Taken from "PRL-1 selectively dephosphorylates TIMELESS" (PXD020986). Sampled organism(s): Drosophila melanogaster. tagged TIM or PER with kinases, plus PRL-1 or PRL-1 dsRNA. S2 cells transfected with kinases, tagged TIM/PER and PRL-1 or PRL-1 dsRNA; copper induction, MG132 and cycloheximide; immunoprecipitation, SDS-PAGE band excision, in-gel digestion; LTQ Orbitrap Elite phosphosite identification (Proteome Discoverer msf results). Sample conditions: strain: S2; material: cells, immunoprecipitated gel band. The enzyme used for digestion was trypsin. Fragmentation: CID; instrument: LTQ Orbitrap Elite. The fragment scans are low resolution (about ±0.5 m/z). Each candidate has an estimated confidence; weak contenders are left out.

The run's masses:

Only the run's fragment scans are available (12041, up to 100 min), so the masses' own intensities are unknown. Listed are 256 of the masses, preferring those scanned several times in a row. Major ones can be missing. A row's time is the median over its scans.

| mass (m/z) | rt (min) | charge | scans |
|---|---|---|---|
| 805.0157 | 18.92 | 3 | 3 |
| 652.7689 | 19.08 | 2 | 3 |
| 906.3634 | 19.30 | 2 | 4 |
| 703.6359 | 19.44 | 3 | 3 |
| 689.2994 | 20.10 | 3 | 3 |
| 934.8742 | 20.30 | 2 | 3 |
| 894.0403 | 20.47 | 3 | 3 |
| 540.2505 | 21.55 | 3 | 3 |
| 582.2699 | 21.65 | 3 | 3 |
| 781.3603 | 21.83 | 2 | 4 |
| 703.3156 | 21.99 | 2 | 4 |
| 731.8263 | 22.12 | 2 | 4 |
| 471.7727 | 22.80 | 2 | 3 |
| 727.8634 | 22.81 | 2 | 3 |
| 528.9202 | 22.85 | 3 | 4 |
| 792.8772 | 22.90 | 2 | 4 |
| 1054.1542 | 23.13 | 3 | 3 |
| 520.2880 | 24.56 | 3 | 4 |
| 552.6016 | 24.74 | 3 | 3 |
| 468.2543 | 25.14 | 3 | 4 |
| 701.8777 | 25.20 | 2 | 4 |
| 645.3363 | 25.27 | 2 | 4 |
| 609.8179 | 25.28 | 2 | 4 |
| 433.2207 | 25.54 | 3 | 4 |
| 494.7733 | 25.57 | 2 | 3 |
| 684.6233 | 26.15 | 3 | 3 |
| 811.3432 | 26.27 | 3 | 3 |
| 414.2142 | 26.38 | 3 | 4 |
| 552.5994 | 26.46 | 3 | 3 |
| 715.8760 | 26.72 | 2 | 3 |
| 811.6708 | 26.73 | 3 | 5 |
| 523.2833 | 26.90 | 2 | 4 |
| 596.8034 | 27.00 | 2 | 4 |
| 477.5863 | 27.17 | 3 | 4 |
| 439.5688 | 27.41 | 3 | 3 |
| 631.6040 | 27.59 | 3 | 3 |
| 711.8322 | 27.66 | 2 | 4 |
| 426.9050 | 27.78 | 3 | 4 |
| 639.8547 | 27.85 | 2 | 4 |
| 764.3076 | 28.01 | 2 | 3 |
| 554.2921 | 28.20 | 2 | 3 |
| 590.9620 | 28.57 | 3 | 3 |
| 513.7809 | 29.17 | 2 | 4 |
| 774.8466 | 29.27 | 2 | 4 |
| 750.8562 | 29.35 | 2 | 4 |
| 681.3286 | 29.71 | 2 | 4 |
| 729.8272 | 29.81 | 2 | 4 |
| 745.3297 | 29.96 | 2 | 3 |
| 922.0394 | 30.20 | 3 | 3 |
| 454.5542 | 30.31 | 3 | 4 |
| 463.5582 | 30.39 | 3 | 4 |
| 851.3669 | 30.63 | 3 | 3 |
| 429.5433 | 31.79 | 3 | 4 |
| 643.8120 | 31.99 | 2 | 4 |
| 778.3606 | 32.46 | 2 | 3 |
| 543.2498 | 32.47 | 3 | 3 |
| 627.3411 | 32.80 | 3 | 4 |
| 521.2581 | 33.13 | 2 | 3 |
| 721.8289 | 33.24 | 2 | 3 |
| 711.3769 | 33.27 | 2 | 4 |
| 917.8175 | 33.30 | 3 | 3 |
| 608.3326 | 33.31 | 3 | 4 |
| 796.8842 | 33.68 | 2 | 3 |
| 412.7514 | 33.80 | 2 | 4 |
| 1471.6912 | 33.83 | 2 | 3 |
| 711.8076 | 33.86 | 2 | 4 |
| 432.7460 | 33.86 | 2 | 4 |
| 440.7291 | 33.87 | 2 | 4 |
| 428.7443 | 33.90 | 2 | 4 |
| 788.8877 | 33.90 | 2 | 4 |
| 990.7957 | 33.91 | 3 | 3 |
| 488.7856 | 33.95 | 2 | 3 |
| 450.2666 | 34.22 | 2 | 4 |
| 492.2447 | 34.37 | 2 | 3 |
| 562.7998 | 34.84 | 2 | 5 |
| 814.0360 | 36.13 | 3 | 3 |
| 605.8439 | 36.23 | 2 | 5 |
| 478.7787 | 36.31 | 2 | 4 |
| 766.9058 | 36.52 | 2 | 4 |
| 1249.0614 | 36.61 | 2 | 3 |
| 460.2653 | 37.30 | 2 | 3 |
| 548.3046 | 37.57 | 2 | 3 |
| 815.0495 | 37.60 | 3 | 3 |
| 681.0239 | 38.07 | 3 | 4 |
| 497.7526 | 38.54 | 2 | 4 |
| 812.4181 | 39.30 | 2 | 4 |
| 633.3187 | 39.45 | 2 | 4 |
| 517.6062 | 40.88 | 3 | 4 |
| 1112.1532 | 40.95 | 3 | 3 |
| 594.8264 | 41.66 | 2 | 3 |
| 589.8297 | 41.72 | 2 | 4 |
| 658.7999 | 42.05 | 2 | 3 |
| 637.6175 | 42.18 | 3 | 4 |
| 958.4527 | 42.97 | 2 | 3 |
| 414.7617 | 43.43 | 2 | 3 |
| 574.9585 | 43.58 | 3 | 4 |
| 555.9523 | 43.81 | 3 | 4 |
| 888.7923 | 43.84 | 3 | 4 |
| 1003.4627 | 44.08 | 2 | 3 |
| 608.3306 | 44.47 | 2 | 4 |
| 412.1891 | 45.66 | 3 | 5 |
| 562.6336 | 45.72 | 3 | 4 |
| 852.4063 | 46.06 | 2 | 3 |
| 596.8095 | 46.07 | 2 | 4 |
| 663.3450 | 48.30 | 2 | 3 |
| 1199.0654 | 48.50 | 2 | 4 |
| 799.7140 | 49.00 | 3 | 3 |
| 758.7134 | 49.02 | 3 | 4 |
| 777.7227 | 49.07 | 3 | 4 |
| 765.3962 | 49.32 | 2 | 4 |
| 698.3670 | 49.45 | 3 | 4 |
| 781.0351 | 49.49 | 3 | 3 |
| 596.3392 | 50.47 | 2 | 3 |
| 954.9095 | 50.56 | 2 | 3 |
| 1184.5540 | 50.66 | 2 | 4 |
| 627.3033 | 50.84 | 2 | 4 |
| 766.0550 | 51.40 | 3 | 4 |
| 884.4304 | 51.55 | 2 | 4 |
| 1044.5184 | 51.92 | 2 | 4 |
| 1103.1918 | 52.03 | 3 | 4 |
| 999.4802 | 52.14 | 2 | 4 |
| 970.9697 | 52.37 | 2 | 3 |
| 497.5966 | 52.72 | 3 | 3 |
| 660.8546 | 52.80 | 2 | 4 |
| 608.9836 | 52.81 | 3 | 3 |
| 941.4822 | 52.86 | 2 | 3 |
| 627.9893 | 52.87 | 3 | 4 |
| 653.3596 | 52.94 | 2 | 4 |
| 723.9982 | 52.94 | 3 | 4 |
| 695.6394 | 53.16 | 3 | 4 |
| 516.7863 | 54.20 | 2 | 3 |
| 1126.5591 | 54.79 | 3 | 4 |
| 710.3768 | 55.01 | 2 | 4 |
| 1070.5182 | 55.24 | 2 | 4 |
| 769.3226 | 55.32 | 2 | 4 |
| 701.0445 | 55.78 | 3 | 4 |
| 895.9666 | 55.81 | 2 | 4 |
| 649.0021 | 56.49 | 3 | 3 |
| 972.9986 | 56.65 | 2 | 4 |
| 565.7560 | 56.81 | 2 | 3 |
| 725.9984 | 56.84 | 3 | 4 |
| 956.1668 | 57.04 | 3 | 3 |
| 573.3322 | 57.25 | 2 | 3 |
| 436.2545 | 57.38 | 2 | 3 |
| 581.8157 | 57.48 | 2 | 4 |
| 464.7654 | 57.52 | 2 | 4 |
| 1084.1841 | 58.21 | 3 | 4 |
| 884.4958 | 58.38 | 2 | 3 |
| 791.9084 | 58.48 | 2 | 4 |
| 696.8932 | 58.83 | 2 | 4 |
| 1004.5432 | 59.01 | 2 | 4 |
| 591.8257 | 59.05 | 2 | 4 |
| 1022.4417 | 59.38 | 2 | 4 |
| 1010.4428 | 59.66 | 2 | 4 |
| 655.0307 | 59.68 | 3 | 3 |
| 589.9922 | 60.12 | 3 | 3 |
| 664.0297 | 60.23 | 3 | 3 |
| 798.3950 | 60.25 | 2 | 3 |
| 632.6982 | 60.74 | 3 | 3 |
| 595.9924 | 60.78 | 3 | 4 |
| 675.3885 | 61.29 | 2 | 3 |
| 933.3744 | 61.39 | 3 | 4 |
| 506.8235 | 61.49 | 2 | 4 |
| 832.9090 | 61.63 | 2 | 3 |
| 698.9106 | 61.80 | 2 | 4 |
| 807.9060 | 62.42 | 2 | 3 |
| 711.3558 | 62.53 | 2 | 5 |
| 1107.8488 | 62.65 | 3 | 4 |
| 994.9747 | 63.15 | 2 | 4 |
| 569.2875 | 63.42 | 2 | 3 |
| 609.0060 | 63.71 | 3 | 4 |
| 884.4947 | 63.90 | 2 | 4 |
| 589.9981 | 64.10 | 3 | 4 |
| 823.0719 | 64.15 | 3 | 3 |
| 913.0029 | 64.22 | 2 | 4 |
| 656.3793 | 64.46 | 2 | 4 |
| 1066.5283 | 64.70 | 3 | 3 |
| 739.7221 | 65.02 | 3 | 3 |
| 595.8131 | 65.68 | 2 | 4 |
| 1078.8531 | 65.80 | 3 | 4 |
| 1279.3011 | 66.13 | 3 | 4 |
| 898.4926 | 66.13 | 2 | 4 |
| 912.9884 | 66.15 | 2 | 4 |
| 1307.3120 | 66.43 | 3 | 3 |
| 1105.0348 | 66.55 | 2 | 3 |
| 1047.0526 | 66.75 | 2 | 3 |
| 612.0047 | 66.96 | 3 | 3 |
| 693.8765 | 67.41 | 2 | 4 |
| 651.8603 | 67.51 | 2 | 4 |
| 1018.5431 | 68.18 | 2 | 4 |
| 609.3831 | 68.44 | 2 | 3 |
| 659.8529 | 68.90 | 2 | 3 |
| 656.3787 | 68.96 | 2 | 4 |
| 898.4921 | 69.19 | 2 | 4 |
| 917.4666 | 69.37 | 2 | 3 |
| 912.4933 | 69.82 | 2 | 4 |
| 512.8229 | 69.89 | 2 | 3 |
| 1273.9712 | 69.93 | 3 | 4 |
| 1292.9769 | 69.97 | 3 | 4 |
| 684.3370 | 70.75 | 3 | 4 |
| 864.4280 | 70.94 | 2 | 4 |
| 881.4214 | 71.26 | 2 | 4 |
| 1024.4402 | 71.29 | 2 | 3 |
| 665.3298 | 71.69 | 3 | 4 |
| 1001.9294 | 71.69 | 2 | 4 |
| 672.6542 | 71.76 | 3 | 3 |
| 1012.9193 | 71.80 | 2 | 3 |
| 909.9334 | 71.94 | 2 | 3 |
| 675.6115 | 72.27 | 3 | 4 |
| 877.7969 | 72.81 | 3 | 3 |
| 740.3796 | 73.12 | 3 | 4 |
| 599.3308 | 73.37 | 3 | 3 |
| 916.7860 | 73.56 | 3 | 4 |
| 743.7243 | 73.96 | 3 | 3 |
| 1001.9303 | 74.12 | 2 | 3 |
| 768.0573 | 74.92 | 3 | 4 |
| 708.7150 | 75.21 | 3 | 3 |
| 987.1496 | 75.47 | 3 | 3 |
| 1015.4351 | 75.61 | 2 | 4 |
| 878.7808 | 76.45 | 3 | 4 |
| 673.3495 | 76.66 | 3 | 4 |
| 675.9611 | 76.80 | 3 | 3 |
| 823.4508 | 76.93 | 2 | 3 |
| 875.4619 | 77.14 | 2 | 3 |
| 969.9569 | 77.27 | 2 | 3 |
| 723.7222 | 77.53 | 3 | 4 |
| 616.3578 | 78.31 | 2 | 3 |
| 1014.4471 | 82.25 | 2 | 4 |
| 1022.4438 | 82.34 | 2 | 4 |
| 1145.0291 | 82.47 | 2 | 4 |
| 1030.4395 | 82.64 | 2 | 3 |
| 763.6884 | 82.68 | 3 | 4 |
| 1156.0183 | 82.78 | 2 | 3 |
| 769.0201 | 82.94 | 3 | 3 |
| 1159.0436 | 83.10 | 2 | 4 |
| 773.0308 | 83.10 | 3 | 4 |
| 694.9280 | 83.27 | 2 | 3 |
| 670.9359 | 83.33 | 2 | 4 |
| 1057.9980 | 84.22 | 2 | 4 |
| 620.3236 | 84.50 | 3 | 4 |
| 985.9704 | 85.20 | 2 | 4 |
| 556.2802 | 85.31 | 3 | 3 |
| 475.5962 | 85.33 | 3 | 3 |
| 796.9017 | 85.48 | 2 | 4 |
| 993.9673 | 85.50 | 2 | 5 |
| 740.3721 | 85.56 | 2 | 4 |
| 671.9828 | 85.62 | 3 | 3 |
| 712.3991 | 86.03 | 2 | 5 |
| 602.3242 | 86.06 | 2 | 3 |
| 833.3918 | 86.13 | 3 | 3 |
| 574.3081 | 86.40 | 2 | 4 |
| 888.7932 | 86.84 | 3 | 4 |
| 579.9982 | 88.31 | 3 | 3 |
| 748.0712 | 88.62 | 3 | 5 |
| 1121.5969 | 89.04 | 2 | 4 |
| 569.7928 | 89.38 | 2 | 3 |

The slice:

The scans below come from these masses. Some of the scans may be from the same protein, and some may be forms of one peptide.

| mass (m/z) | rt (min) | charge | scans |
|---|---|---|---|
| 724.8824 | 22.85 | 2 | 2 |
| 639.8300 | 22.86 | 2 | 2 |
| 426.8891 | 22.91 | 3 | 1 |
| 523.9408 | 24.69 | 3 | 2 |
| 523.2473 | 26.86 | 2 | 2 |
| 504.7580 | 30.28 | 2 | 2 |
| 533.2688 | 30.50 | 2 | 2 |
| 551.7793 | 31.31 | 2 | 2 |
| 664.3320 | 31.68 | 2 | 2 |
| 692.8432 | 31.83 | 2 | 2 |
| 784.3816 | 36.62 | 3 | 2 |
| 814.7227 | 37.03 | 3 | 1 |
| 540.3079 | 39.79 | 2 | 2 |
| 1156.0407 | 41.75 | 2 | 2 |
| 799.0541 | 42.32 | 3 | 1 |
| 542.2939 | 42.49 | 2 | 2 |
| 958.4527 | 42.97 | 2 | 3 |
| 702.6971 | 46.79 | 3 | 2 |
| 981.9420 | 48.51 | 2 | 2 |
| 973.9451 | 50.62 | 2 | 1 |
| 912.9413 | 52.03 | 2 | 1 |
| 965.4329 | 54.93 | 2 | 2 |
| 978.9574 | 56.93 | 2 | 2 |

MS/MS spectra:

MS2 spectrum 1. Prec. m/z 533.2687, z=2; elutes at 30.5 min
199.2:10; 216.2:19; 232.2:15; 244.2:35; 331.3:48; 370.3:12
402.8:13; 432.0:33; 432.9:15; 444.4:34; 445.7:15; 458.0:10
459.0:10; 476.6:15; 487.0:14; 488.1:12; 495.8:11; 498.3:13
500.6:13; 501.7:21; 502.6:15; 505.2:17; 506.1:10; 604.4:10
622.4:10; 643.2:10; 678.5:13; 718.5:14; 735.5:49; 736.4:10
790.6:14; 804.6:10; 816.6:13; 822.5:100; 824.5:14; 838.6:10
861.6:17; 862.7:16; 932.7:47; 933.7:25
Putative peptide: GE[Carbamidomethyl]SGYAIVGR
Reliability: 55%
Other contenders: [Carbamidomethyl]-GESGYAIVGR (confidence 15%)
Protein: Viking, isoform A (vkg, Q9VMV5), if the peptide is right
Fragment annotation, taking the likeliest candidate: 822.5 = y8; 735.5 = y7; 331.3 = y3; 244.2 = b2; 444.4 = y4; 216.2 = a2; 232.2 = y2; 718.5 = y7-NH3; 678.5 = y6; 370.3 = b4-H2O; 622.4 = b6; 804.6 = y8-H2O; 736.4 = y7 iso1

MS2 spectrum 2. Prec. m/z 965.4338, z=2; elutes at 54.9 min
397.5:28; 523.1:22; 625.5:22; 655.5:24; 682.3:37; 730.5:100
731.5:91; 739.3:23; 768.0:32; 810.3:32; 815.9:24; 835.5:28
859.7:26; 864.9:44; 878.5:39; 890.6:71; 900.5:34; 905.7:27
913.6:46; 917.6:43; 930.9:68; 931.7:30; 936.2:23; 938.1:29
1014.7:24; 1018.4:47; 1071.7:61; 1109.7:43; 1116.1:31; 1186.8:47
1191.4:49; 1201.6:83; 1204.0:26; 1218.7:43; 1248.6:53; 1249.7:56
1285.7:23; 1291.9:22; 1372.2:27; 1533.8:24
Putative peptide: [Gln->pyro-Glu]-QGDIGDIGFQGEPGWDGAK
Reliability: 90%
Protein: Viking, isoform A (vkg, Q9VMV5)
Fragment annotation: 730.5 = y7; 1071.7 = b11; 1248.6 = y12; 1191.4 = y11; 682.3 = b7; 397.5 = b4; 1533.8 = y15; 1014.7 = b10; 739.3 = b8; 523.1 = y10++

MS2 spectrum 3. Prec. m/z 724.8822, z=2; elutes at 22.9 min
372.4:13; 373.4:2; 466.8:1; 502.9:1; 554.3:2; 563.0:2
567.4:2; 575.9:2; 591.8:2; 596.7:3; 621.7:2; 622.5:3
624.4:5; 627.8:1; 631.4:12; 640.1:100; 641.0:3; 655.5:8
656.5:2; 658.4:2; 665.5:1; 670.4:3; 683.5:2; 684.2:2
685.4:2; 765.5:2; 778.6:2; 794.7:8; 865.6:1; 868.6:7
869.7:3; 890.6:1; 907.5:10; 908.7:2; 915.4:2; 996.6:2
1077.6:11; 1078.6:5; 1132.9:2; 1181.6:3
Putative peptide: GLPGQQGRPGEPGAK
Reliability: 99%
Protein: Viking, isoform A (vkg, Q9VMV5)
Fragment annotation: 640.1 = y13++; 372.4 = y4; 1077.6 = b11; 655.5 = y7; 868.6 = y9; 1078.6 = b11 iso1; 1181.6 = y12; 869.7 = y9 iso1; 996.6 = y10; 373.4 = y4 iso1; 656.5 = y7 iso1

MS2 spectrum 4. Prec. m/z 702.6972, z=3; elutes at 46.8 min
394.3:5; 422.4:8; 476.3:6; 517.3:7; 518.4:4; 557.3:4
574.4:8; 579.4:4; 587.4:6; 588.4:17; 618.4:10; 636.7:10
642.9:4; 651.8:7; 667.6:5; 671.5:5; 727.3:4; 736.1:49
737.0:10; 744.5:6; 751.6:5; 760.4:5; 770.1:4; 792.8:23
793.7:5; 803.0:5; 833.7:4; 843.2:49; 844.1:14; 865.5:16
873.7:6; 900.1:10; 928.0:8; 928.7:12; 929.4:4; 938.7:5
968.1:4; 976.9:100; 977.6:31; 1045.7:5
Putative peptide: GPPGITLPAEKGDEGVAGLDGR
Reliability: 99%
Protein: Viking, isoform A (vkg, Q9VMV5)
Fragment annotation: 976.9 = y20++; 843.2 = y17++; 736.1 = y15++; 792.8 = y16++; 588.4 = y6; 618.4 = b7-H2O; 636.7 = b7; 928.0 = y19++; 422.4 = b5; 517.3 = y5; 744.5 = y8; 587.4 = y12++; 873.7 = y9; 1045.7 = y11

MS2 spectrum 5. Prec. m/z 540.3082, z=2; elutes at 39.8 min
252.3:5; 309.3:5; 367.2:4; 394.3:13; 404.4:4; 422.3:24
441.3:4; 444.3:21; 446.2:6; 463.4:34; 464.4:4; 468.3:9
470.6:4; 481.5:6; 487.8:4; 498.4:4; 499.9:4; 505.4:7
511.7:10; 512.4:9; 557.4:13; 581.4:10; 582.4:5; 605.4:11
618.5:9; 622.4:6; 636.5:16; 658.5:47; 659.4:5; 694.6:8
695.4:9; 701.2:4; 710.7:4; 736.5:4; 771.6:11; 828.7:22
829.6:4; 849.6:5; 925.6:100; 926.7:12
Compared with scan 4, the neutral mass is about 1026.47 Da lighter. Recurring here: that scan's b5 and b7. Moved by the same mass, divided by the ion's charge: scan 4's y20++ to 463.4 (y9++ here).
Putative peptide: GPPGITLPAEK
Reliability: 99%
Protein: Viking, isoform A (vkg, Q9VMV5)
Fragment annotation: 925.6 = y9; 658.5 = y6; 463.4 = y9++; 422.3 = b5; 828.7 = y8; 444.3 = y4; 636.5 = b7; 557.4 = y5; 926.7 = y9 iso1; 771.6 = y7; 618.5 = b7-H2O; 505.4 = b6-H2O; 252.3 = b3; 309.3 = b4; 659.4 = y6 iso1; 404.4 = b5-H2O; 829.6 = y8 iso1

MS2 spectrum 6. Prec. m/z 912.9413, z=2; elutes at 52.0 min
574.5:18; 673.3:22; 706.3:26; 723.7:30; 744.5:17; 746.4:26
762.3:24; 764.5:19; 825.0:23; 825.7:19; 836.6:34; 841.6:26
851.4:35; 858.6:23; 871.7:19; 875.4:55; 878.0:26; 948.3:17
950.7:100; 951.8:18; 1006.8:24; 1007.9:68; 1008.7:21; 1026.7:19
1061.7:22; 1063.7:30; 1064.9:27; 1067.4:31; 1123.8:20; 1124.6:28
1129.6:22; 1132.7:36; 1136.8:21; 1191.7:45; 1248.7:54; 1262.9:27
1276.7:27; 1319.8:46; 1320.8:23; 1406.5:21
Putative peptide: GDIGYAGQLGFD[Carbamidomethyl]GAEGLK
Reliability: 30%
Other contenders: GDIGYAGQLGFDGAE[Carbamidomethyl]GLK (confidence 5%)
Protein: Viking, isoform A (vkg, Q9VMV5), if the peptide is right
Fragment annotation, taking the likeliest candidate: 950.7 = y9; 875.4 = b9; 1248.7 = y12; 1319.8 = y13; 1191.7 = y11; 1063.7 = y10; 746.4 = y7; 762.3 = b8; 1320.8 = y13 iso1; 858.6 = b9-NH3; 1061.7 = b11-H2O; 574.5 = y6; 951.8 = y9 iso1; 744.5 = b8-H2O

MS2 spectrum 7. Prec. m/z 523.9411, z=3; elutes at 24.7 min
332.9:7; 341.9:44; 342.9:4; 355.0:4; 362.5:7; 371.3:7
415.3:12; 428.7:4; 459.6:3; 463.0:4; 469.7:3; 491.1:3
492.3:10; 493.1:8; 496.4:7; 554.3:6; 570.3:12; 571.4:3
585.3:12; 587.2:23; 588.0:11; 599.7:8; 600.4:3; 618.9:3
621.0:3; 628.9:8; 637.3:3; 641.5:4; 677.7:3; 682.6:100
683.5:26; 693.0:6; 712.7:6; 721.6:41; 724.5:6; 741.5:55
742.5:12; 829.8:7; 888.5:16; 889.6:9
Putative peptide: KGETGNPGFPGRPGAK
Reliability: 99%
Protein: Viking, isoform A (vkg, Q9VMV5)
Fragment annotation: 682.6 = y7; 741.5 = b8; 341.9 = y7++; 721.6 = y15++; 683.5 = y7 iso1; 587.2 = b6; 888.5 = b9; 585.3 = y6; 415.3 = y8++; 742.5 = b8 iso1; 570.3 = b6-NH3; 588.0 = b6 iso1; 492.3 = y10++; 889.6 = b9 iso1; 371.3 = b8++; 693.0 = y14++; 571.4 = b6-NH3 iso1

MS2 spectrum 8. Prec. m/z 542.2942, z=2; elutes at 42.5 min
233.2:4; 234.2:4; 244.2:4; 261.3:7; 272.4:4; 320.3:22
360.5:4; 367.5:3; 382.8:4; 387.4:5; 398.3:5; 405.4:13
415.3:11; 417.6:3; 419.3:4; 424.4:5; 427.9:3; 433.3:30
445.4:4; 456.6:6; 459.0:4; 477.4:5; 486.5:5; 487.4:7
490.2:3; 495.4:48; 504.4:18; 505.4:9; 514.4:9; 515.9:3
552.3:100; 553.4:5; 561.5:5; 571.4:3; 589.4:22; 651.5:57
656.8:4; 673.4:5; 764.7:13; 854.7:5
Putative peptide: GDFLVGPPGPK
Reliability: 99%
Protein: Viking, isoform A (vkg, Q9VMV5)
Fragment annotation: 552.3 = y6; 651.5 = y7; 495.4 = y5; 433.3 = b4; 589.4 = b6; 320.3 = b3; 504.4 = a5; 405.4 = a4; 764.7 = y8; 415.3 = b4-H2O; 398.3 = y4; 553.4 = y6 iso1; 244.2 = y2; 382.8 = y8++; 571.4 = b6-H2O

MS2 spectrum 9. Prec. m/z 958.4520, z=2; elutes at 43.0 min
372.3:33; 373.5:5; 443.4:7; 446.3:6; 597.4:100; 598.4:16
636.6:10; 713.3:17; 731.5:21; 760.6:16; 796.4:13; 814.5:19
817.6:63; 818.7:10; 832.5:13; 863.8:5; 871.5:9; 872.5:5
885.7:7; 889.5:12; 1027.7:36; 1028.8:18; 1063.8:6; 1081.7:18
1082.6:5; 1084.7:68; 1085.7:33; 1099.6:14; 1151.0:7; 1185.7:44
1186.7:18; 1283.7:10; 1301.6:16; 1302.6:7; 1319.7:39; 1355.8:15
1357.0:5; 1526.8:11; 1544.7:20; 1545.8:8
Putative peptide: GDDGESGLTGPIGYPGAPGAK
Reliability: 99%
Protein: Viking, isoform A (vkg, Q9VMV5)
Fragment annotation: 597.4 = y7; 1084.7 = y12; 817.6 = y9; 1185.7 = y13; 1319.7 = b14; 1027.7 = y11; 1085.7 = y12 iso1; 372.3 = y4; 731.5 = b8; 1544.7 = b17; 814.5 = b9-H2O; 1186.7 = y13 iso1; 1028.8 = y11 iso1; 1081.7 = b12-H2O; 713.3 = b8-H2O or y16-H2O++; 598.4 = y7 iso1; 760.6 = y8; 1301.6 = b14-H2O; 1355.8 = y15; 1099.6 = b12; 832.5 = b9; 889.5 = b10; 1526.8 = b17-H2O; 818.7 = y9 iso1; 871.5 = b10-H2O; 1545.8 = b17 iso1; 1302.6 = b14-H2O iso1; 443.4 = y5; 446.3 = a5; 1082.6 = b12-H2O iso1; 872.5 = b10-H2O iso1; 863.8 = y19-H2O++; 373.5 = y4 iso1; 1357.0 = y15 iso1

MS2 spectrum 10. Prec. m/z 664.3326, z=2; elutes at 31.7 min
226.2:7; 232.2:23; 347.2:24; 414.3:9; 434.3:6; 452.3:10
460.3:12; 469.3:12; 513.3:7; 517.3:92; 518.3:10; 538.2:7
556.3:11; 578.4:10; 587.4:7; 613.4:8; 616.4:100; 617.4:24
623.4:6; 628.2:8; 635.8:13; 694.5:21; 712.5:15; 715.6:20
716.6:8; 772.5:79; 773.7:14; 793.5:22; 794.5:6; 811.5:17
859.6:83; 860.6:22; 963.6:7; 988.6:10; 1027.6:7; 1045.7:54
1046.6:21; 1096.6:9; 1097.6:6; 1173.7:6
Putative peptide: GPQGESGVVGLDGR
Reliability: 99%
Protein: Viking, isoform A (vkg, Q9VMV5)
Fragment annotation: 616.4 = y6; 517.3 = y5; 859.6 = y9; 772.5 = y8; 1045.7 = y11; 617.4 = y6 iso1; 347.2 = y3; 232.2 = y2; 793.5 = b9-H2O; 860.6 = y9 iso1; 694.5 = b8-H2O; 1046.6 = y11 iso1; 715.6 = y7; 811.5 = b9; 712.5 = b8; 773.7 = y8 iso1; 635.8 = y13++; 469.3 = b5; 460.3 = y4; 556.3 = b6; 518.3 = y5 iso1; 988.6 = y10; 578.4 = y12-H2O++; 452.3 = b5-NH3; 1096.6 = b12; 716.6 = y7 iso1; 613.4 = b7; 538.2 = b6-H2O; 963.6 = b11-H2O; 587.4 = y12++; 1027.6 = y11-H2O; 1097.6 = b12 iso1; 1173.7 = y12

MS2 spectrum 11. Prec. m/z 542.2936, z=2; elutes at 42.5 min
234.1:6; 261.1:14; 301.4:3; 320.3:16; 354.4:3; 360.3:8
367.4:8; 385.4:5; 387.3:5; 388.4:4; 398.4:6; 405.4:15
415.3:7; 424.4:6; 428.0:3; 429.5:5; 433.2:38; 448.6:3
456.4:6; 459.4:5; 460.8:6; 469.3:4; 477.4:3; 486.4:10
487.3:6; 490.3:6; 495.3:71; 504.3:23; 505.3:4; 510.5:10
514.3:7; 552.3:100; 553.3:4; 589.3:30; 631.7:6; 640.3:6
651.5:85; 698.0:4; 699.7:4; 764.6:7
The same precursor as scan 8 and at about the same time. Shared peaks include scan 8's b3, b4, b6, y4, y5, y6, y7 and y8.
Putative peptide: GDFLVGPPGPK
Reliability: 99%
Protein: Viking, isoform A (vkg, Q9VMV5)
Fragment annotation: 552.3 = y6; 651.5 = y7; 495.3 = y5; 433.2 = b4; 589.3 = b6; 504.3 = a5; 320.3 = b3; 405.4 = a4; 415.3 = b4-H2O; 514.3 = b5-H2O; 764.6 = y8; 398.4 = y4; 456.4 = y9++; 553.3 = y6 iso1; 477.4 = y5-H2O; 301.4 = y3

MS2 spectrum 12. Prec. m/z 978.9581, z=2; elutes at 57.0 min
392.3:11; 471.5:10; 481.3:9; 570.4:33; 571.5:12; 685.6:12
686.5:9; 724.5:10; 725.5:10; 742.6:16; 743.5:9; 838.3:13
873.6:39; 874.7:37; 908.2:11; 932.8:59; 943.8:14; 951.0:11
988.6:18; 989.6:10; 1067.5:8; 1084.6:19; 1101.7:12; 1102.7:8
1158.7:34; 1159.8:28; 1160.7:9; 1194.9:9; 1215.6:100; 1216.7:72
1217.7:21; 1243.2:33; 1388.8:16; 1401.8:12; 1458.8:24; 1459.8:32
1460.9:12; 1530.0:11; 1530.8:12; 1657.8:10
Putative peptide: GPTGDAGWGGIDGMDGLVGPK
Reliability: 99%
Protein: Viking, isoform A (vkg, Q9VMV5)
Fragment annotation: 1215.6 = y13; 1216.7 = y13 iso1; 873.6 = y9; 1158.7 = y12; 570.4 = y6; 1159.8 = y12 iso1; 1458.8 = y15; 1084.6 = b12 or y11-NH3; 988.6 = y10; 742.6 = b8; 1101.7 = y11; 571.5 = y6 iso1; 1401.8 = y14; 685.6 = y7; 1530.0 = y16; 724.5 = b8-H2O; 989.6 = y10 iso1; 743.5 = b8 iso1; 481.3 = b6-H2O; 1102.7 = y11 iso1

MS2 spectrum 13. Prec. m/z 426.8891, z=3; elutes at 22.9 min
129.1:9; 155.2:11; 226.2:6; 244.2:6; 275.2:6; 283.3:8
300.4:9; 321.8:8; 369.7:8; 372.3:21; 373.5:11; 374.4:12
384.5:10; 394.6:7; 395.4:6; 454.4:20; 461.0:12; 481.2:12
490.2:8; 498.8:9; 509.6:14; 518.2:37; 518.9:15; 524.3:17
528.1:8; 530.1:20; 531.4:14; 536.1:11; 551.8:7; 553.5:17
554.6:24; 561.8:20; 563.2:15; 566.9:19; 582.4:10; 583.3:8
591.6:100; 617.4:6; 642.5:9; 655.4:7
Putative peptide: PGQQGRPGEPGAK
Reliability: 99%
Protein: Viking, isoform A (vkg, Q9VMV5)
Fragment annotation: 591.6 = y12++; 372.3 = y4; 454.4 = b9++; 566.9 = b12++; 563.2 = y11++; 531.4 = b11++; 155.2 = b2; 129.1 = y1-H2O; 498.8 = y10++; 283.3 = b3; 655.4 = y7; 394.6 = y12+++; 275.2 = y3

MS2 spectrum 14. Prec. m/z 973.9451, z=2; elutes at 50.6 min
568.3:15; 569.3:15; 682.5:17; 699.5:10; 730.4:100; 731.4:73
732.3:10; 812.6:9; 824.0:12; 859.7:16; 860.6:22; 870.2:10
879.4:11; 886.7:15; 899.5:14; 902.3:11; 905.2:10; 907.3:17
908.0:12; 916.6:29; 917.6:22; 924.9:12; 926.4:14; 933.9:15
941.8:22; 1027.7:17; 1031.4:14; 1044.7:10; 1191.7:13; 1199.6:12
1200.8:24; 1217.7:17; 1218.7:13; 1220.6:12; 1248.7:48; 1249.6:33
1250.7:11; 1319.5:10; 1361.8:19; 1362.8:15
Against scan 2, this peptide measures about 17.02 Da heavier. Recurring here: that scan's y7, y11 and y12. Shifted by that mass: that scan's b7 to 699.5, b10 to 1031.4.
Putative peptide: QGDIGDIGFQGEPGWDGAK
Reliability: 90%
Protein: Viking, isoform A (vkg, Q9VMV5)
Fragment annotation: 730.4 = y7; 1248.7 = y12; 1249.6 = y12 iso1; 916.6 = y9; 1361.8 = y13; 682.5 = b7-NH3; 1217.7 = b12; 1027.7 = y10-NH3; 859.7 = y8; 1362.8 = y13 iso1; 569.3 = b6-NH3; 568.3 = b6-H2O; 886.7 = b9-NH3; 899.5 = y9-NH3; 1031.4 = b10; 1218.7 = b12 iso1; 1191.7 = y11; 1199.6 = b12-H2O; 824.0 = y16++; 699.5 = b7; 1044.7 = y10

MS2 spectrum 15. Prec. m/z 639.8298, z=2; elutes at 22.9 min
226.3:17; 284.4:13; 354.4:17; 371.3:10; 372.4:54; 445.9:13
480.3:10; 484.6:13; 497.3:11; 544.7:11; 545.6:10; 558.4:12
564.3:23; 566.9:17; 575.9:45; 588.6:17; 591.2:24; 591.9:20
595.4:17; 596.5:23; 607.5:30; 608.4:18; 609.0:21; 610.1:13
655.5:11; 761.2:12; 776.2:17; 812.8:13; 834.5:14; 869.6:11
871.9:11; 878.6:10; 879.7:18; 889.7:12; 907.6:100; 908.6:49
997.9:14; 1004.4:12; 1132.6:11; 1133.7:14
The same neutral mass as scan 13, in a different charge state and at about the same time. Recurring here: scan 13's b12++, y4, y7 and y12++.
Putative peptide: PGQQGRPGEPGAK
Reliability: 99%
Protein: Viking, isoform A (vkg, Q9VMV5)
Fragment annotation: 907.6 = b9; 372.4 = y4; 908.6 = b9 iso1; 591.2 = y12++; 566.9 = b12++; 1004.4 = b10; 558.4 = y6; 655.5 = y7; 1132.6 = b12

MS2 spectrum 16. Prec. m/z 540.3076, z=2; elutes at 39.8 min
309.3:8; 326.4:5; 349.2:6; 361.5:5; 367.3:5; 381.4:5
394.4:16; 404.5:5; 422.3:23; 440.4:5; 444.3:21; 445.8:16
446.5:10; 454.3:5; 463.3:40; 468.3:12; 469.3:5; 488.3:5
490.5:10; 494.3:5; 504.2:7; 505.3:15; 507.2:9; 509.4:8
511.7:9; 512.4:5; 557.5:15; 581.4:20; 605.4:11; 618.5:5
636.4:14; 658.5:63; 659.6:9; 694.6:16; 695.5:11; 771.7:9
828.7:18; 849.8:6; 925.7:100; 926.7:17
Same precursor as scan 5 and at about the same time. The peaks in common include scan 5's b5, b7, y4, y5, y6, y8, y9 and y9++.
Putative peptide: GPPGITLPAEK
Reliability: 99%
Protein: Viking, isoform A (vkg, Q9VMV5)
Fragment annotation: 925.7 = y9; 658.5 = y6; 463.3 = y9++; 422.3 = b5; 444.3 = y4; 828.7 = y8; 926.7 = y9 iso1; 557.5 = y5; 505.3 = b6-H2O; 636.4 = b7; 659.6 = y6 iso1; 309.3 = b4; 618.5 = b7-H2O; 404.5 = b5-H2O

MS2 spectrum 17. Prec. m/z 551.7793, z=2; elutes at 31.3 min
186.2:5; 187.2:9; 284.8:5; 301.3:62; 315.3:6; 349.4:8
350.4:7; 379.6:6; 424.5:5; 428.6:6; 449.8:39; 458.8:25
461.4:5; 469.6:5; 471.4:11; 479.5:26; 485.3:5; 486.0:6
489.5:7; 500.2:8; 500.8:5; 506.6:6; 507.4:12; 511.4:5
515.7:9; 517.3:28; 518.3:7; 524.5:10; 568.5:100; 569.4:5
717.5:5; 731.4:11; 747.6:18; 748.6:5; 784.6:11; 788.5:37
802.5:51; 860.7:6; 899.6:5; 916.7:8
Putative peptide: GEQGYPGLPGK
Reliability: 99%
Protein: Viking, isoform A (vkg, Q9VMV5)
Fragment annotation: 568.5 = y6; 301.3 = y3; 802.5 = b8; 788.5 = y8; 517.3 = b5-H2O; 458.8 = y9++; 507.4 = a5; 471.4 = y5; 731.4 = y7; 784.6 = b8-H2O; 187.2 = b2; 916.7 = y9; 315.3 = b3; 186.2 = y2-H2O; 284.8 = y6++; 569.4 = y6 iso1

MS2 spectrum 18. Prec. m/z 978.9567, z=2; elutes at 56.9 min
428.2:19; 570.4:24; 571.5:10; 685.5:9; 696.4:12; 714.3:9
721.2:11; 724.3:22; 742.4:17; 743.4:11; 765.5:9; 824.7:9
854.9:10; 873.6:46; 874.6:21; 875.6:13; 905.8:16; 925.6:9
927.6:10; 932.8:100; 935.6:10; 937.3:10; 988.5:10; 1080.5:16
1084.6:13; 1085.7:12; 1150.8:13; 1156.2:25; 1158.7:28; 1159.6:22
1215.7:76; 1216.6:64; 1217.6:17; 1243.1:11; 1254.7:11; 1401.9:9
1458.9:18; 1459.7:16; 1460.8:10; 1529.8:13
The same precursor as scan 12 and at about the same time. Shared peaks include that scan's y7, y9, y10, y12, y13, y14, y15 and y16.
Putative peptide: GPTGDAGWGGIDGMDGLVGPK
Reliability: 90%
Protein: Viking, isoform A (vkg, Q9VMV5)
Fragment annotation: 1215.7 = y13; 1216.6 = y13 iso1; 873.6 = y9; 1158.7 = y12; 570.4 = y6; 724.3 = b8-H2O; 1159.6 = y12 iso1; 874.6 = y9 iso1; 428.2 = b5; 1458.9 = y15; 742.4 = b8; 1529.8 = y16; 1084.6 = b12; 1254.7 = b14-H2O; 988.5 = y10; 571.5 = y6 iso1; 1401.9 = y14; 685.5 = y7; 765.5 = y16++

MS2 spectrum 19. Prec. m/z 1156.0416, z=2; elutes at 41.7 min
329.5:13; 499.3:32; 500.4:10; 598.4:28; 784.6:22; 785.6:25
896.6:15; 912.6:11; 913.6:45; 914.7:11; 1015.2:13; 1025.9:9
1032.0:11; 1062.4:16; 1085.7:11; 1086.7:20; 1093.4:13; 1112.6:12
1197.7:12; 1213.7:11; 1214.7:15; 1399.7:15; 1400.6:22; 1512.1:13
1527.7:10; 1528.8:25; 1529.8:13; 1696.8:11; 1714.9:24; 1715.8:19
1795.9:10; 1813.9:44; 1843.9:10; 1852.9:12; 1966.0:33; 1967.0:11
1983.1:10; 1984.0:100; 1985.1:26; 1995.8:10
Putative peptide: GLIGEQGEQGEQGDEGEVGIPGR
Reliability: 90%
Protein: Viking, isoform A (vkg, Q9VMV5)
Fragment annotation: 913.6 = y9; 1966.0 = b20-NH3; 499.3 = y5; 598.4 = b6 or y6; 784.6 = y8 or b8; 896.6 = y9-NH3; 1399.7 = y14; 329.5 = y3; 1852.9 = b19-NH3; 1967.0 = b20-NH3 iso1; 1213.7 = y12; 912.6 = b9; 1085.7 = y11; 914.7 = y9 iso1; 1696.8 = b17-NH3 or y17-NH3; 1795.9 = b18-NH3; 500.4 = y5 iso1; 1983.1 = b20; 1527.7 = y15 or b15

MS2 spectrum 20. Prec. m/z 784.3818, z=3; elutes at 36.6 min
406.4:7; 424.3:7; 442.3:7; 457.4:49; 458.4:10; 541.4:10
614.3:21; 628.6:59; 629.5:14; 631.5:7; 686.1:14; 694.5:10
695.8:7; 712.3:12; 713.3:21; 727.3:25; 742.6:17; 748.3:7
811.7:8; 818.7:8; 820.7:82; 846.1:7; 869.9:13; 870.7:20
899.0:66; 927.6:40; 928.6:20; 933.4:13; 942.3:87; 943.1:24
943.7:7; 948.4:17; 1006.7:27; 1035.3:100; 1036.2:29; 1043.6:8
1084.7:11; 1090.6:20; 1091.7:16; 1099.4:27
Putative peptide: GPQGESGVVGLDGRN[Deamidated]GQIGDQGPR
Reliability: 95%
Protein: Viking, isoform A (vkg, Q9VMV5)
Fragment annotation: 1035.3 = y21++; 942.3 = y19++; 820.7 = y16++; 628.6 = y12++; 457.4 = y4; 927.6 = y9; 1099.4 = y22++; 1006.7 = y20++; 713.3 = b15++; 870.7 = y8; 928.6 = y9 iso1; 948.4 = b20++; 742.6 = y7 or y14++; 686.1 = y13++; 712.3 = b8; 458.4 = y4 iso1; 694.5 = b8-H2O; 811.7 = b9 or y16-H2O++; 406.4 = b9++

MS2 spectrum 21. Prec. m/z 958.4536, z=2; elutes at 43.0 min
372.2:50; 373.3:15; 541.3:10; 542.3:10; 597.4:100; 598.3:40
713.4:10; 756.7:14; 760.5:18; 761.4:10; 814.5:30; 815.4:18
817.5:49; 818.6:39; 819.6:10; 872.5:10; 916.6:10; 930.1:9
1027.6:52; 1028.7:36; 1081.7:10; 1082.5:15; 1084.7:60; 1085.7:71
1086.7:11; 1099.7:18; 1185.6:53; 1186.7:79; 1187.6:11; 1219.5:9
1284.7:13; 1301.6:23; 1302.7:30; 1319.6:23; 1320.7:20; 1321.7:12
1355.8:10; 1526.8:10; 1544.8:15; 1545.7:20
Same precursor as scan 9 and at about the same time. Recurring here: that scan's y4, y7, y8, y9, y11, y12, y13 and y15.
Putative peptide: GDDGESGLTGPIGYPGAPGAK
Reliability: 99%
Protein: Viking, isoform A (vkg, Q9VMV5)
Fragment annotation: 597.4 = y7; 1084.7 = y12; 1185.6 = y13; 1027.6 = y11; 372.2 = y4; 817.5 = y9; 598.3 = y7 iso1; 1028.7 = y11 iso1; 814.5 = b9-H2O; 1301.6 = b14-H2O; 1319.6 = b14; 1320.7 = b14 iso1; 815.4 = b9-H2O iso1; 1099.7 = b12; 760.5 = y8; 1544.8 = b17; 373.3 = y4 iso1; 761.4 = y8 iso1; 713.4 = b8-H2O; 1355.8 = y15; 872.5 = y19++; 1526.8 = b17-H2O; 930.1 = y20++

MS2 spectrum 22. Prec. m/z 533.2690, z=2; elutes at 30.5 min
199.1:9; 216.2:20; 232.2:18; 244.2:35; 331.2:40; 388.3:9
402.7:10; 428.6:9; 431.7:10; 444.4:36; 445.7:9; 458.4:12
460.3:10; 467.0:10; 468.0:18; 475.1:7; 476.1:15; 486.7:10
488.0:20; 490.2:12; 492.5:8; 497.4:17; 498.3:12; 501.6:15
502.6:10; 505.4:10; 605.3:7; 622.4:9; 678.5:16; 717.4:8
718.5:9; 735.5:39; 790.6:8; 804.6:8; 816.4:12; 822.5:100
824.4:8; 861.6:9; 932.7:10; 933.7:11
Putative peptide: [Carbamidomethyl]-GESGYAIVGR
Reliability: 50%
Other contenders: GE[Carbamidomethyl]SGYAIVGR (confidence 35%)
Protein: Viking, isoform A (vkg, Q9VMV5)
Fragment annotation, taking the likeliest candidate: 822.5 = y8; 331.2 = y3; 735.5 = y7; 444.4 = y4; 244.2 = b2; 216.2 = a2; 232.2 = y2; 497.4 = y5-H2O; 678.5 = y6; 816.4 = b8-H2O; 622.4 = b6; 718.5 = y7-NH3; 388.3 = b4; 717.4 = b7-H2O; 605.3 = b6-NH3

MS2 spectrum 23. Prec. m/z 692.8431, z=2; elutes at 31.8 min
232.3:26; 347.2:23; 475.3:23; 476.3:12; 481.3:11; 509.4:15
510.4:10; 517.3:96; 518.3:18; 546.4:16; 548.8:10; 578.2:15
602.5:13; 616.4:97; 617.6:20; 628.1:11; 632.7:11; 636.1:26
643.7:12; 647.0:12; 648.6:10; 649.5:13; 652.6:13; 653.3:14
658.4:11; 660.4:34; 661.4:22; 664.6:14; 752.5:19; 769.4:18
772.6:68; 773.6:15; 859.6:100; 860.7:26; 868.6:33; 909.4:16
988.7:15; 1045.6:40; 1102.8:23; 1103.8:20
Putative peptide: GPQGE[Carbamidomethyl]SGVVGLDGR
Reliability: 40%
Other contenders: [Carbamidomethyl]-GPQGESGVVGLDGR (confidence 25%)
Protein: Viking, isoform A (vkg, Q9VMV5), if the peptide is right
Fragment annotation, taking the likeliest candidate: 859.6 = y9; 616.4 = y6; 517.3 = y5; 772.6 = y8; 1045.6 = y10; 868.6 = b9; 232.3 = y2; 860.7 = y9 iso1; 347.2 = y3; 617.6 = y6 iso1; 752.5 = b8-NH3; 518.3 = y5 iso1; 769.4 = b8; 773.6 = y8 iso1; 509.4 = b5-NH3; 664.6 = y13++; 653.3 = b7-NH3

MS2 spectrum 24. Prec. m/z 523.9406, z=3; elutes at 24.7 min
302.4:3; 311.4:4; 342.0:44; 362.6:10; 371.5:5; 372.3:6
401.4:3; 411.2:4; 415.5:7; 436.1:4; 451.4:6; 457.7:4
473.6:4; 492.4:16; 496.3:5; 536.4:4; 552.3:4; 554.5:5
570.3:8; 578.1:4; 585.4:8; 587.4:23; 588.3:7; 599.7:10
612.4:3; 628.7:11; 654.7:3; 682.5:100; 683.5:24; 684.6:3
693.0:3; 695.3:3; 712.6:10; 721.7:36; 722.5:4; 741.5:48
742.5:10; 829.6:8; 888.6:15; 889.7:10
The same precursor as scan 7 and at about the same time. Recurring here: scan 7's b9, y6, y7, y7++, y8++, y10++, y14++ and y15++.
Putative peptide: KGETGNPGFPGRPGAK
Reliability: 99%
Protein: Viking, isoform A (vkg, Q9VMV5)
Fragment annotation: 682.5 = y7; 741.5 = b8; 342.0 = y7++; 721.7 = y15++; 683.5 = y7 iso1; 587.4 = b6; 492.4 = y10++; 888.6 = b9; 628.7 = y13++; 712.6 = b15++ or y15-H2O++; 742.5 = b8 iso1; 889.7 = b9 iso1; 599.7 = b12++; 829.6 = y8; 570.3 = b6-NH3; 585.4 = y6; 415.5 = y8++; 588.3 = b6 iso1; 372.3 = y4; 371.5 = b8++; 578.1 = y12++; 693.0 = y14++

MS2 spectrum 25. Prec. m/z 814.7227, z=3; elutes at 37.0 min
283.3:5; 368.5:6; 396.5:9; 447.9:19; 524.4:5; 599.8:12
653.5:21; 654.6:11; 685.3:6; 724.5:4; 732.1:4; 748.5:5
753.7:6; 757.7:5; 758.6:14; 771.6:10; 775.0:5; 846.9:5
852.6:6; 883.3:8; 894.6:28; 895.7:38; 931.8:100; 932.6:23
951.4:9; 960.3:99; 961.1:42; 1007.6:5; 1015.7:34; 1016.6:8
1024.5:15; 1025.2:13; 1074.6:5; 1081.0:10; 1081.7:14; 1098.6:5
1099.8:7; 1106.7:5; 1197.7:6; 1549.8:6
Putative peptide: GPQIQGPP[Oxidation]GPQGDVGFP[Oxidation]GAP[Oxidation]GHNGR
Reliability: 35%
Protein: Viking, isoform A (vkg, Q9VMV5), if the peptide is right
Fragment annotation: 931.8 = y19++; 960.3 = y20++; 895.7 = b19++; 894.6 = y9; 653.5 = y6; 447.9 = y9++; 1081.7 = y11-NH3; 654.6 = y6 iso1; 396.5 = b4; 883.3 = y18++; 1197.7 = y12; 685.3 = y14++; 368.5 = a4; 283.3 = b3; 1098.6 = y11; 524.4 = b5; 775.0 = b16++; 724.5 = y7

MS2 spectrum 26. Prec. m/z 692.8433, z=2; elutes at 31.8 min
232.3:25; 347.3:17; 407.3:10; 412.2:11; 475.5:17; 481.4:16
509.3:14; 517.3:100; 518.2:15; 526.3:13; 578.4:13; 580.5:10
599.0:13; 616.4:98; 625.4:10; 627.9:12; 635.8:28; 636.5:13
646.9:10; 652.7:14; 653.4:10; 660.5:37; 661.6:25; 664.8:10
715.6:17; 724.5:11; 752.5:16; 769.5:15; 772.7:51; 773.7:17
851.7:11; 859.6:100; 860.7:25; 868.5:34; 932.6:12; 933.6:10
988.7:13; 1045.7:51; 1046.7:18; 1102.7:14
Putative peptide: [Carbamidomethyl]-GPQGESGVVGLDGR
Reliability: 35%
Other contenders: GPQGE[Carbamidomethyl]SGVVGLDGR (confidence 25%)
Protein: Viking, isoform A (vkg, Q9VMV5), if the peptide is right
Fragment annotation, taking the likeliest candidate: 859.6 = y9; 517.3 = y5; 616.4 = y6; 772.7 = y8; 1045.7 = y11; 868.5 = b9; 860.7 = y9 iso1; 232.3 = y2; 1046.7 = y11 iso1; 715.6 = y7; 347.3 = y3; 773.7 = y8 iso1; 752.5 = b8-NH3; 518.2 = y5 iso1; 769.5 = b8; 509.3 = b5-NH3; 526.3 = b5; 988.7 = y10; 851.7 = b9-NH3; 653.4 = b7-NH3

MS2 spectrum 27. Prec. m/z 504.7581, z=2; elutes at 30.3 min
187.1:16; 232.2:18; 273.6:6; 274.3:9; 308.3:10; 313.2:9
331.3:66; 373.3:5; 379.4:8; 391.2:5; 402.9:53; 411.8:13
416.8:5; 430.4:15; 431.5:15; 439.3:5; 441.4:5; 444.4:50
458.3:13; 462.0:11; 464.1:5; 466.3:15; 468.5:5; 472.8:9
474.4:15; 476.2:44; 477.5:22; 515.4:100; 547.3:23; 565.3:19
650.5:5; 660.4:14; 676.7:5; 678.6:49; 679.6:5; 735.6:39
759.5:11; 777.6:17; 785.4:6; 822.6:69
Putative peptide: GESGYAIVGR
Reliability: 99%
Protein: Viking, isoform A (vkg, Q9VMV5)
Fragment annotation: 515.4 = y5; 822.6 = y8; 331.3 = y3 or b4; 444.4 = y4; 678.6 = y6; 476.2 = y9++ or b5-H2O; 735.6 = y7; 547.3 = b6-H2O; 565.3 = b6; 232.2 = y2; 777.6 = b8; 187.1 = b2; 466.3 = a5; 660.4 = b7-H2O; 411.8 = y8++; 759.5 = b8-H2O; 313.2 = b4-H2O or y3-H2O; 274.3 = b3; 650.5 = a7; 679.6 = y6 iso1

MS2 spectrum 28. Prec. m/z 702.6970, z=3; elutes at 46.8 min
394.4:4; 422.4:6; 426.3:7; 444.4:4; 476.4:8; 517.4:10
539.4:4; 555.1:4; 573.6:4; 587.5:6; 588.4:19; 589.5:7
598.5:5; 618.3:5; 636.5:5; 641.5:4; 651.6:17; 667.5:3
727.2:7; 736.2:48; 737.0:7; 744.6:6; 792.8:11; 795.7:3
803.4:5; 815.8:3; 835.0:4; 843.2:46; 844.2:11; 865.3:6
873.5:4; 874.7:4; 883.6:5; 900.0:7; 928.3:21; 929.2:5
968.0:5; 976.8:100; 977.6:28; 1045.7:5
The same precursor as scan 4 and at about the same time. Shared peaks include that scan's y9, y11, y12++, y15++, y16++, y17++, y19++ and y20++.
Putative peptide: GPPGITLPAEKGDEGVAGLDGR
Reliability: 99%
Protein: Viking, isoform A (vkg, Q9VMV5)
Fragment annotation: 976.8 = y20++; 736.2 = y15++; 843.2 = y17++; 928.3 = y19++; 588.4 = y6; 651.6 = y20+++ or y13++; 792.8 = y16++; 517.4 = y5; 589.5 = y6 iso1; 587.5 = y12++; 744.6 = y8; 422.4 = b5; 1045.7 = y11; 636.5 = b7; 873.5 = y9; 795.7 = b17++

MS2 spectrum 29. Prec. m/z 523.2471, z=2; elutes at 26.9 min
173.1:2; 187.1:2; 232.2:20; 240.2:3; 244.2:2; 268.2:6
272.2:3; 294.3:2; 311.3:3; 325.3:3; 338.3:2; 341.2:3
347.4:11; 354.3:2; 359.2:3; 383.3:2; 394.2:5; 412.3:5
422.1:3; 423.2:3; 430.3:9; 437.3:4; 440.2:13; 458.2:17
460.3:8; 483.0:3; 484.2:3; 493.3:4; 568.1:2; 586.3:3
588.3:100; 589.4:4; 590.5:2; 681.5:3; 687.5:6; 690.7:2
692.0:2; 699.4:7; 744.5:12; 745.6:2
Putative peptide: GDEGVAGLDGR
Reliability: 99%
Protein: Viking, isoform A (vkg, Q9VMV5)
Fragment annotation: 588.3 = y6; 232.2 = y2; 458.2 = b5; 440.2 = b5-H2O; 744.5 = y8; 347.4 = y3; 430.3 = a5; 460.3 = y4; 699.4 = b8; 687.5 = y7; 437.3 = y9++; 589.4 = y6 iso1; 681.5 = b8-H2O; 341.2 = b4-H2O; 359.2 = b4; 586.3 = b7; 173.1 = b2; 745.6 = y8 iso1

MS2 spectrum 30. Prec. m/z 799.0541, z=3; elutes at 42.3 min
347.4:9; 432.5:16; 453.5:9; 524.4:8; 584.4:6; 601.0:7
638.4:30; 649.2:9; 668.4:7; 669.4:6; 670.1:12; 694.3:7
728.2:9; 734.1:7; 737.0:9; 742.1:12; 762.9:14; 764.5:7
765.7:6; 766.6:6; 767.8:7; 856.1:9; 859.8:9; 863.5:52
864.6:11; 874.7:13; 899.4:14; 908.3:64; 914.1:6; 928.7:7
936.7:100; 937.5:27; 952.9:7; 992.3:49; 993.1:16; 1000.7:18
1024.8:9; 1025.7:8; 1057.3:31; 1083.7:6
Putative peptide: GPQIQGPPGPQGDVGFPGAPGHN[Deamidated]GR
Reliability: 85%
Protein: Viking, isoform A (vkg, Q9VMV5)
Fragment annotation: 936.7 = y20++; 908.3 = y19++; 863.5 = y9; 1057.3 = y22++; 638.4 = y6; 1000.7 = y21++; 432.5 = y9++; 670.1 = y14++; 864.6 = y9 iso1; 859.8 = y18++; 347.4 = y3; 734.1 = y15++

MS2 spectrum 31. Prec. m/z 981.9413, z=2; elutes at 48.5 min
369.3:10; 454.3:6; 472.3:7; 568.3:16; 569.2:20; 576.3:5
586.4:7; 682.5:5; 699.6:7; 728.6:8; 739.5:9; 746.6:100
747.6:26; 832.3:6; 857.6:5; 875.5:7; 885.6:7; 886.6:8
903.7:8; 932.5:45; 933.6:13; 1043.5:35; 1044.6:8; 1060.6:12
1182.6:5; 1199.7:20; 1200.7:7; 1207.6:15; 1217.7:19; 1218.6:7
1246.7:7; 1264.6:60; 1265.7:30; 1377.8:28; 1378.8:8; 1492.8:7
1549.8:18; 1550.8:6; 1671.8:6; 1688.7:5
Against scan 14, this peptide measures about 15.99 Da heavier. Recurring here: scan 14's b7 and b12. Moved by the same mass: scan 14's y7 to 746.6, y8 to 875.5, y9 to 932.5, y10 to 1060.6, y11 to 1207.6.
Putative peptide: QGDIGDIGFQGEP[Oxidation]GWDGAK
Reliability: 70%
Protein: Viking, isoform A (vkg, Q9VMV5), if the peptide is right
Fragment annotation: 746.6 = y7; 1264.6 = y12; 932.5 = y9; 1043.5 = y10-NH3; 1265.7 = y12 iso1; 1377.8 = y13; 747.6 = y7 iso1; 1199.7 = b12-H2O; 569.2 = b6-NH3; 1217.7 = b12; 1549.8 = y15; 568.3 = b6-H2O; 1207.6 = y11; 933.6 = y9 iso1; 1060.6 = y10; 739.5 = b8-NH3; 1378.8 = y13 iso1; 1044.6 = y10-NH3 iso1; 728.6 = a8 or y7-H2O; 903.7 = b9; 886.6 = b9-NH3; 1492.8 = y14; 699.6 = b7; 875.5 = y8; 586.4 = b6; 1246.7 = y12-H2O; 1218.6 = b12 iso1; 885.6 = b9-H2O; 832.3 = y16++; 1671.8 = b16-NH3; 1550.8 = y15 iso1; 454.3 = b5-NH3; 1688.7 = b16; 682.5 = b7-NH3; 857.6 = y8-H2O; 576.3 = y5

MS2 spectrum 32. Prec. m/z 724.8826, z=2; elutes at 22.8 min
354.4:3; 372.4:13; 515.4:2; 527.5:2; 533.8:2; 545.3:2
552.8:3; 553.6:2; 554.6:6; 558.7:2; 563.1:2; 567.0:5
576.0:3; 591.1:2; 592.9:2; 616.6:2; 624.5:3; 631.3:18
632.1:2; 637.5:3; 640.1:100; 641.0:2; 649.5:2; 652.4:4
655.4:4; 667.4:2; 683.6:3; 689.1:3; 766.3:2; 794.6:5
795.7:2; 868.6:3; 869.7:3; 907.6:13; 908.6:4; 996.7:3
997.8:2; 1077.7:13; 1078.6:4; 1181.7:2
Same precursor as scan 3 and at about the same time. Shared peaks include scan 3's b11, y4, y7, y9, y10, y12 and y13++.
Putative peptide: GLPGQQGRPGEPGAK
Reliability: 99%
Protein: Viking, isoform A (vkg, Q9VMV5)
Fragment annotation: 640.1 = y13++; 631.3 = y13-H2O++; 1077.7 = b11; 372.4 = y4; 1078.6 = b11 iso1; 655.4 = y7; 354.4 = y4-H2O; 868.6 = y9; 996.7 = y10; 637.5 = y7-H2O; 997.8 = y10 iso1; 1181.7 = y12; 563.1 = y11++

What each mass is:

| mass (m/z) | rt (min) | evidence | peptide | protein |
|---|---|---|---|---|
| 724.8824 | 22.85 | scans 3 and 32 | GLPGQQGRPGEPGAK | vkg |
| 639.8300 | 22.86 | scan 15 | PGQQGRPGEPGAK | vkg |
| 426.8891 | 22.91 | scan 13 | PGQQGRPGEPGAK | vkg |
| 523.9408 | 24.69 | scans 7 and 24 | KGETGNPGFPGRPGAK | vkg |
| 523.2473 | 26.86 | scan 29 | GDEGVAGLDGR | vkg |
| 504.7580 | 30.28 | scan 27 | GESGYAIVGR | vkg |
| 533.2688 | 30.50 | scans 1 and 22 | GE[Carbamidomethyl]SGYAIVGR (uncertain) | vkg, if the peptide is right |
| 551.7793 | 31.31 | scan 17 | GEQGYPGLPGK | vkg |
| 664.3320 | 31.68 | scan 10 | GPQGESGVVGLDGR | vkg |
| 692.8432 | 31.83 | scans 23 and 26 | GPQGE[Carbamidomethyl]SGVVGLDGR (only a guess) | vkg, if the peptide is right |
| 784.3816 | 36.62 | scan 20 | GPQGESGVVGLDGRN[Deamidated]GQIGDQGPR | vkg |
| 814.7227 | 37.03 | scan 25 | GPQIQGPP[Oxidation]GPQGDVGFP[Oxidation]GAP[Oxidation]GHNGR (only a guess) | vkg, if the peptide is right |
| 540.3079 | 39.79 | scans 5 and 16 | GPPGITLPAEK | vkg |
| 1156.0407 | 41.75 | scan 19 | GLIGEQGEQGEQGDEGEVGIPGR | vkg |
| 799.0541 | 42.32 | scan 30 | GPQIQGPPGPQGDVGFPGAPGHN[Deamidated]GR | vkg |
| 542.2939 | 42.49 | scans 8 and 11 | GDFLVGPPGPK | vkg |
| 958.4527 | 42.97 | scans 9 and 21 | GDDGESGLTGPIGYPGAPGAK | vkg |
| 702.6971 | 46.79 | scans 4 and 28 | GPPGITLPAEKGDEGVAGLDGR | vkg |
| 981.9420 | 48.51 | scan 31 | QGDIGDIGFQGEP[Oxidation]GWDGAK (uncertain) | vkg, if the peptide is right |
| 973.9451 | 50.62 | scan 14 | QGDIGDIGFQGEPGWDGAK | vkg |
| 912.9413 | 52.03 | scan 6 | GDIGYAGQLGFD[Carbamidomethyl]GAEGLK (only a guess) | vkg, if the peptide is right |
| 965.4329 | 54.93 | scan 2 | [Gln->pyro-Glu]-QGDIGDIGFQGEPGWDGAK | vkg |
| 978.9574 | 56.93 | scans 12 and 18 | GPTGDAGWGGIDGMDGLVGPK | vkg |

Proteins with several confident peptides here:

- Scans 2, 3, 4, 5, 7, 8, 9, 10, 11, 12, 13, 14, 15, 16, 17, 18, 19, 20, 21, 22, 24, 27, 28, 29, 30 and 32: 16 peptides of Viking, isoform A (vkg, Q9VMV5). These scans cover residues 871-881, 998-1013, 1023-1043, 1088-1102, 1130-1176, 1248-1269, 1298-1322, 1342-1381 and 1392-1412 of its 1940 residues. Scans 1, 6, 23, 25, 26 and 31 may belong here too.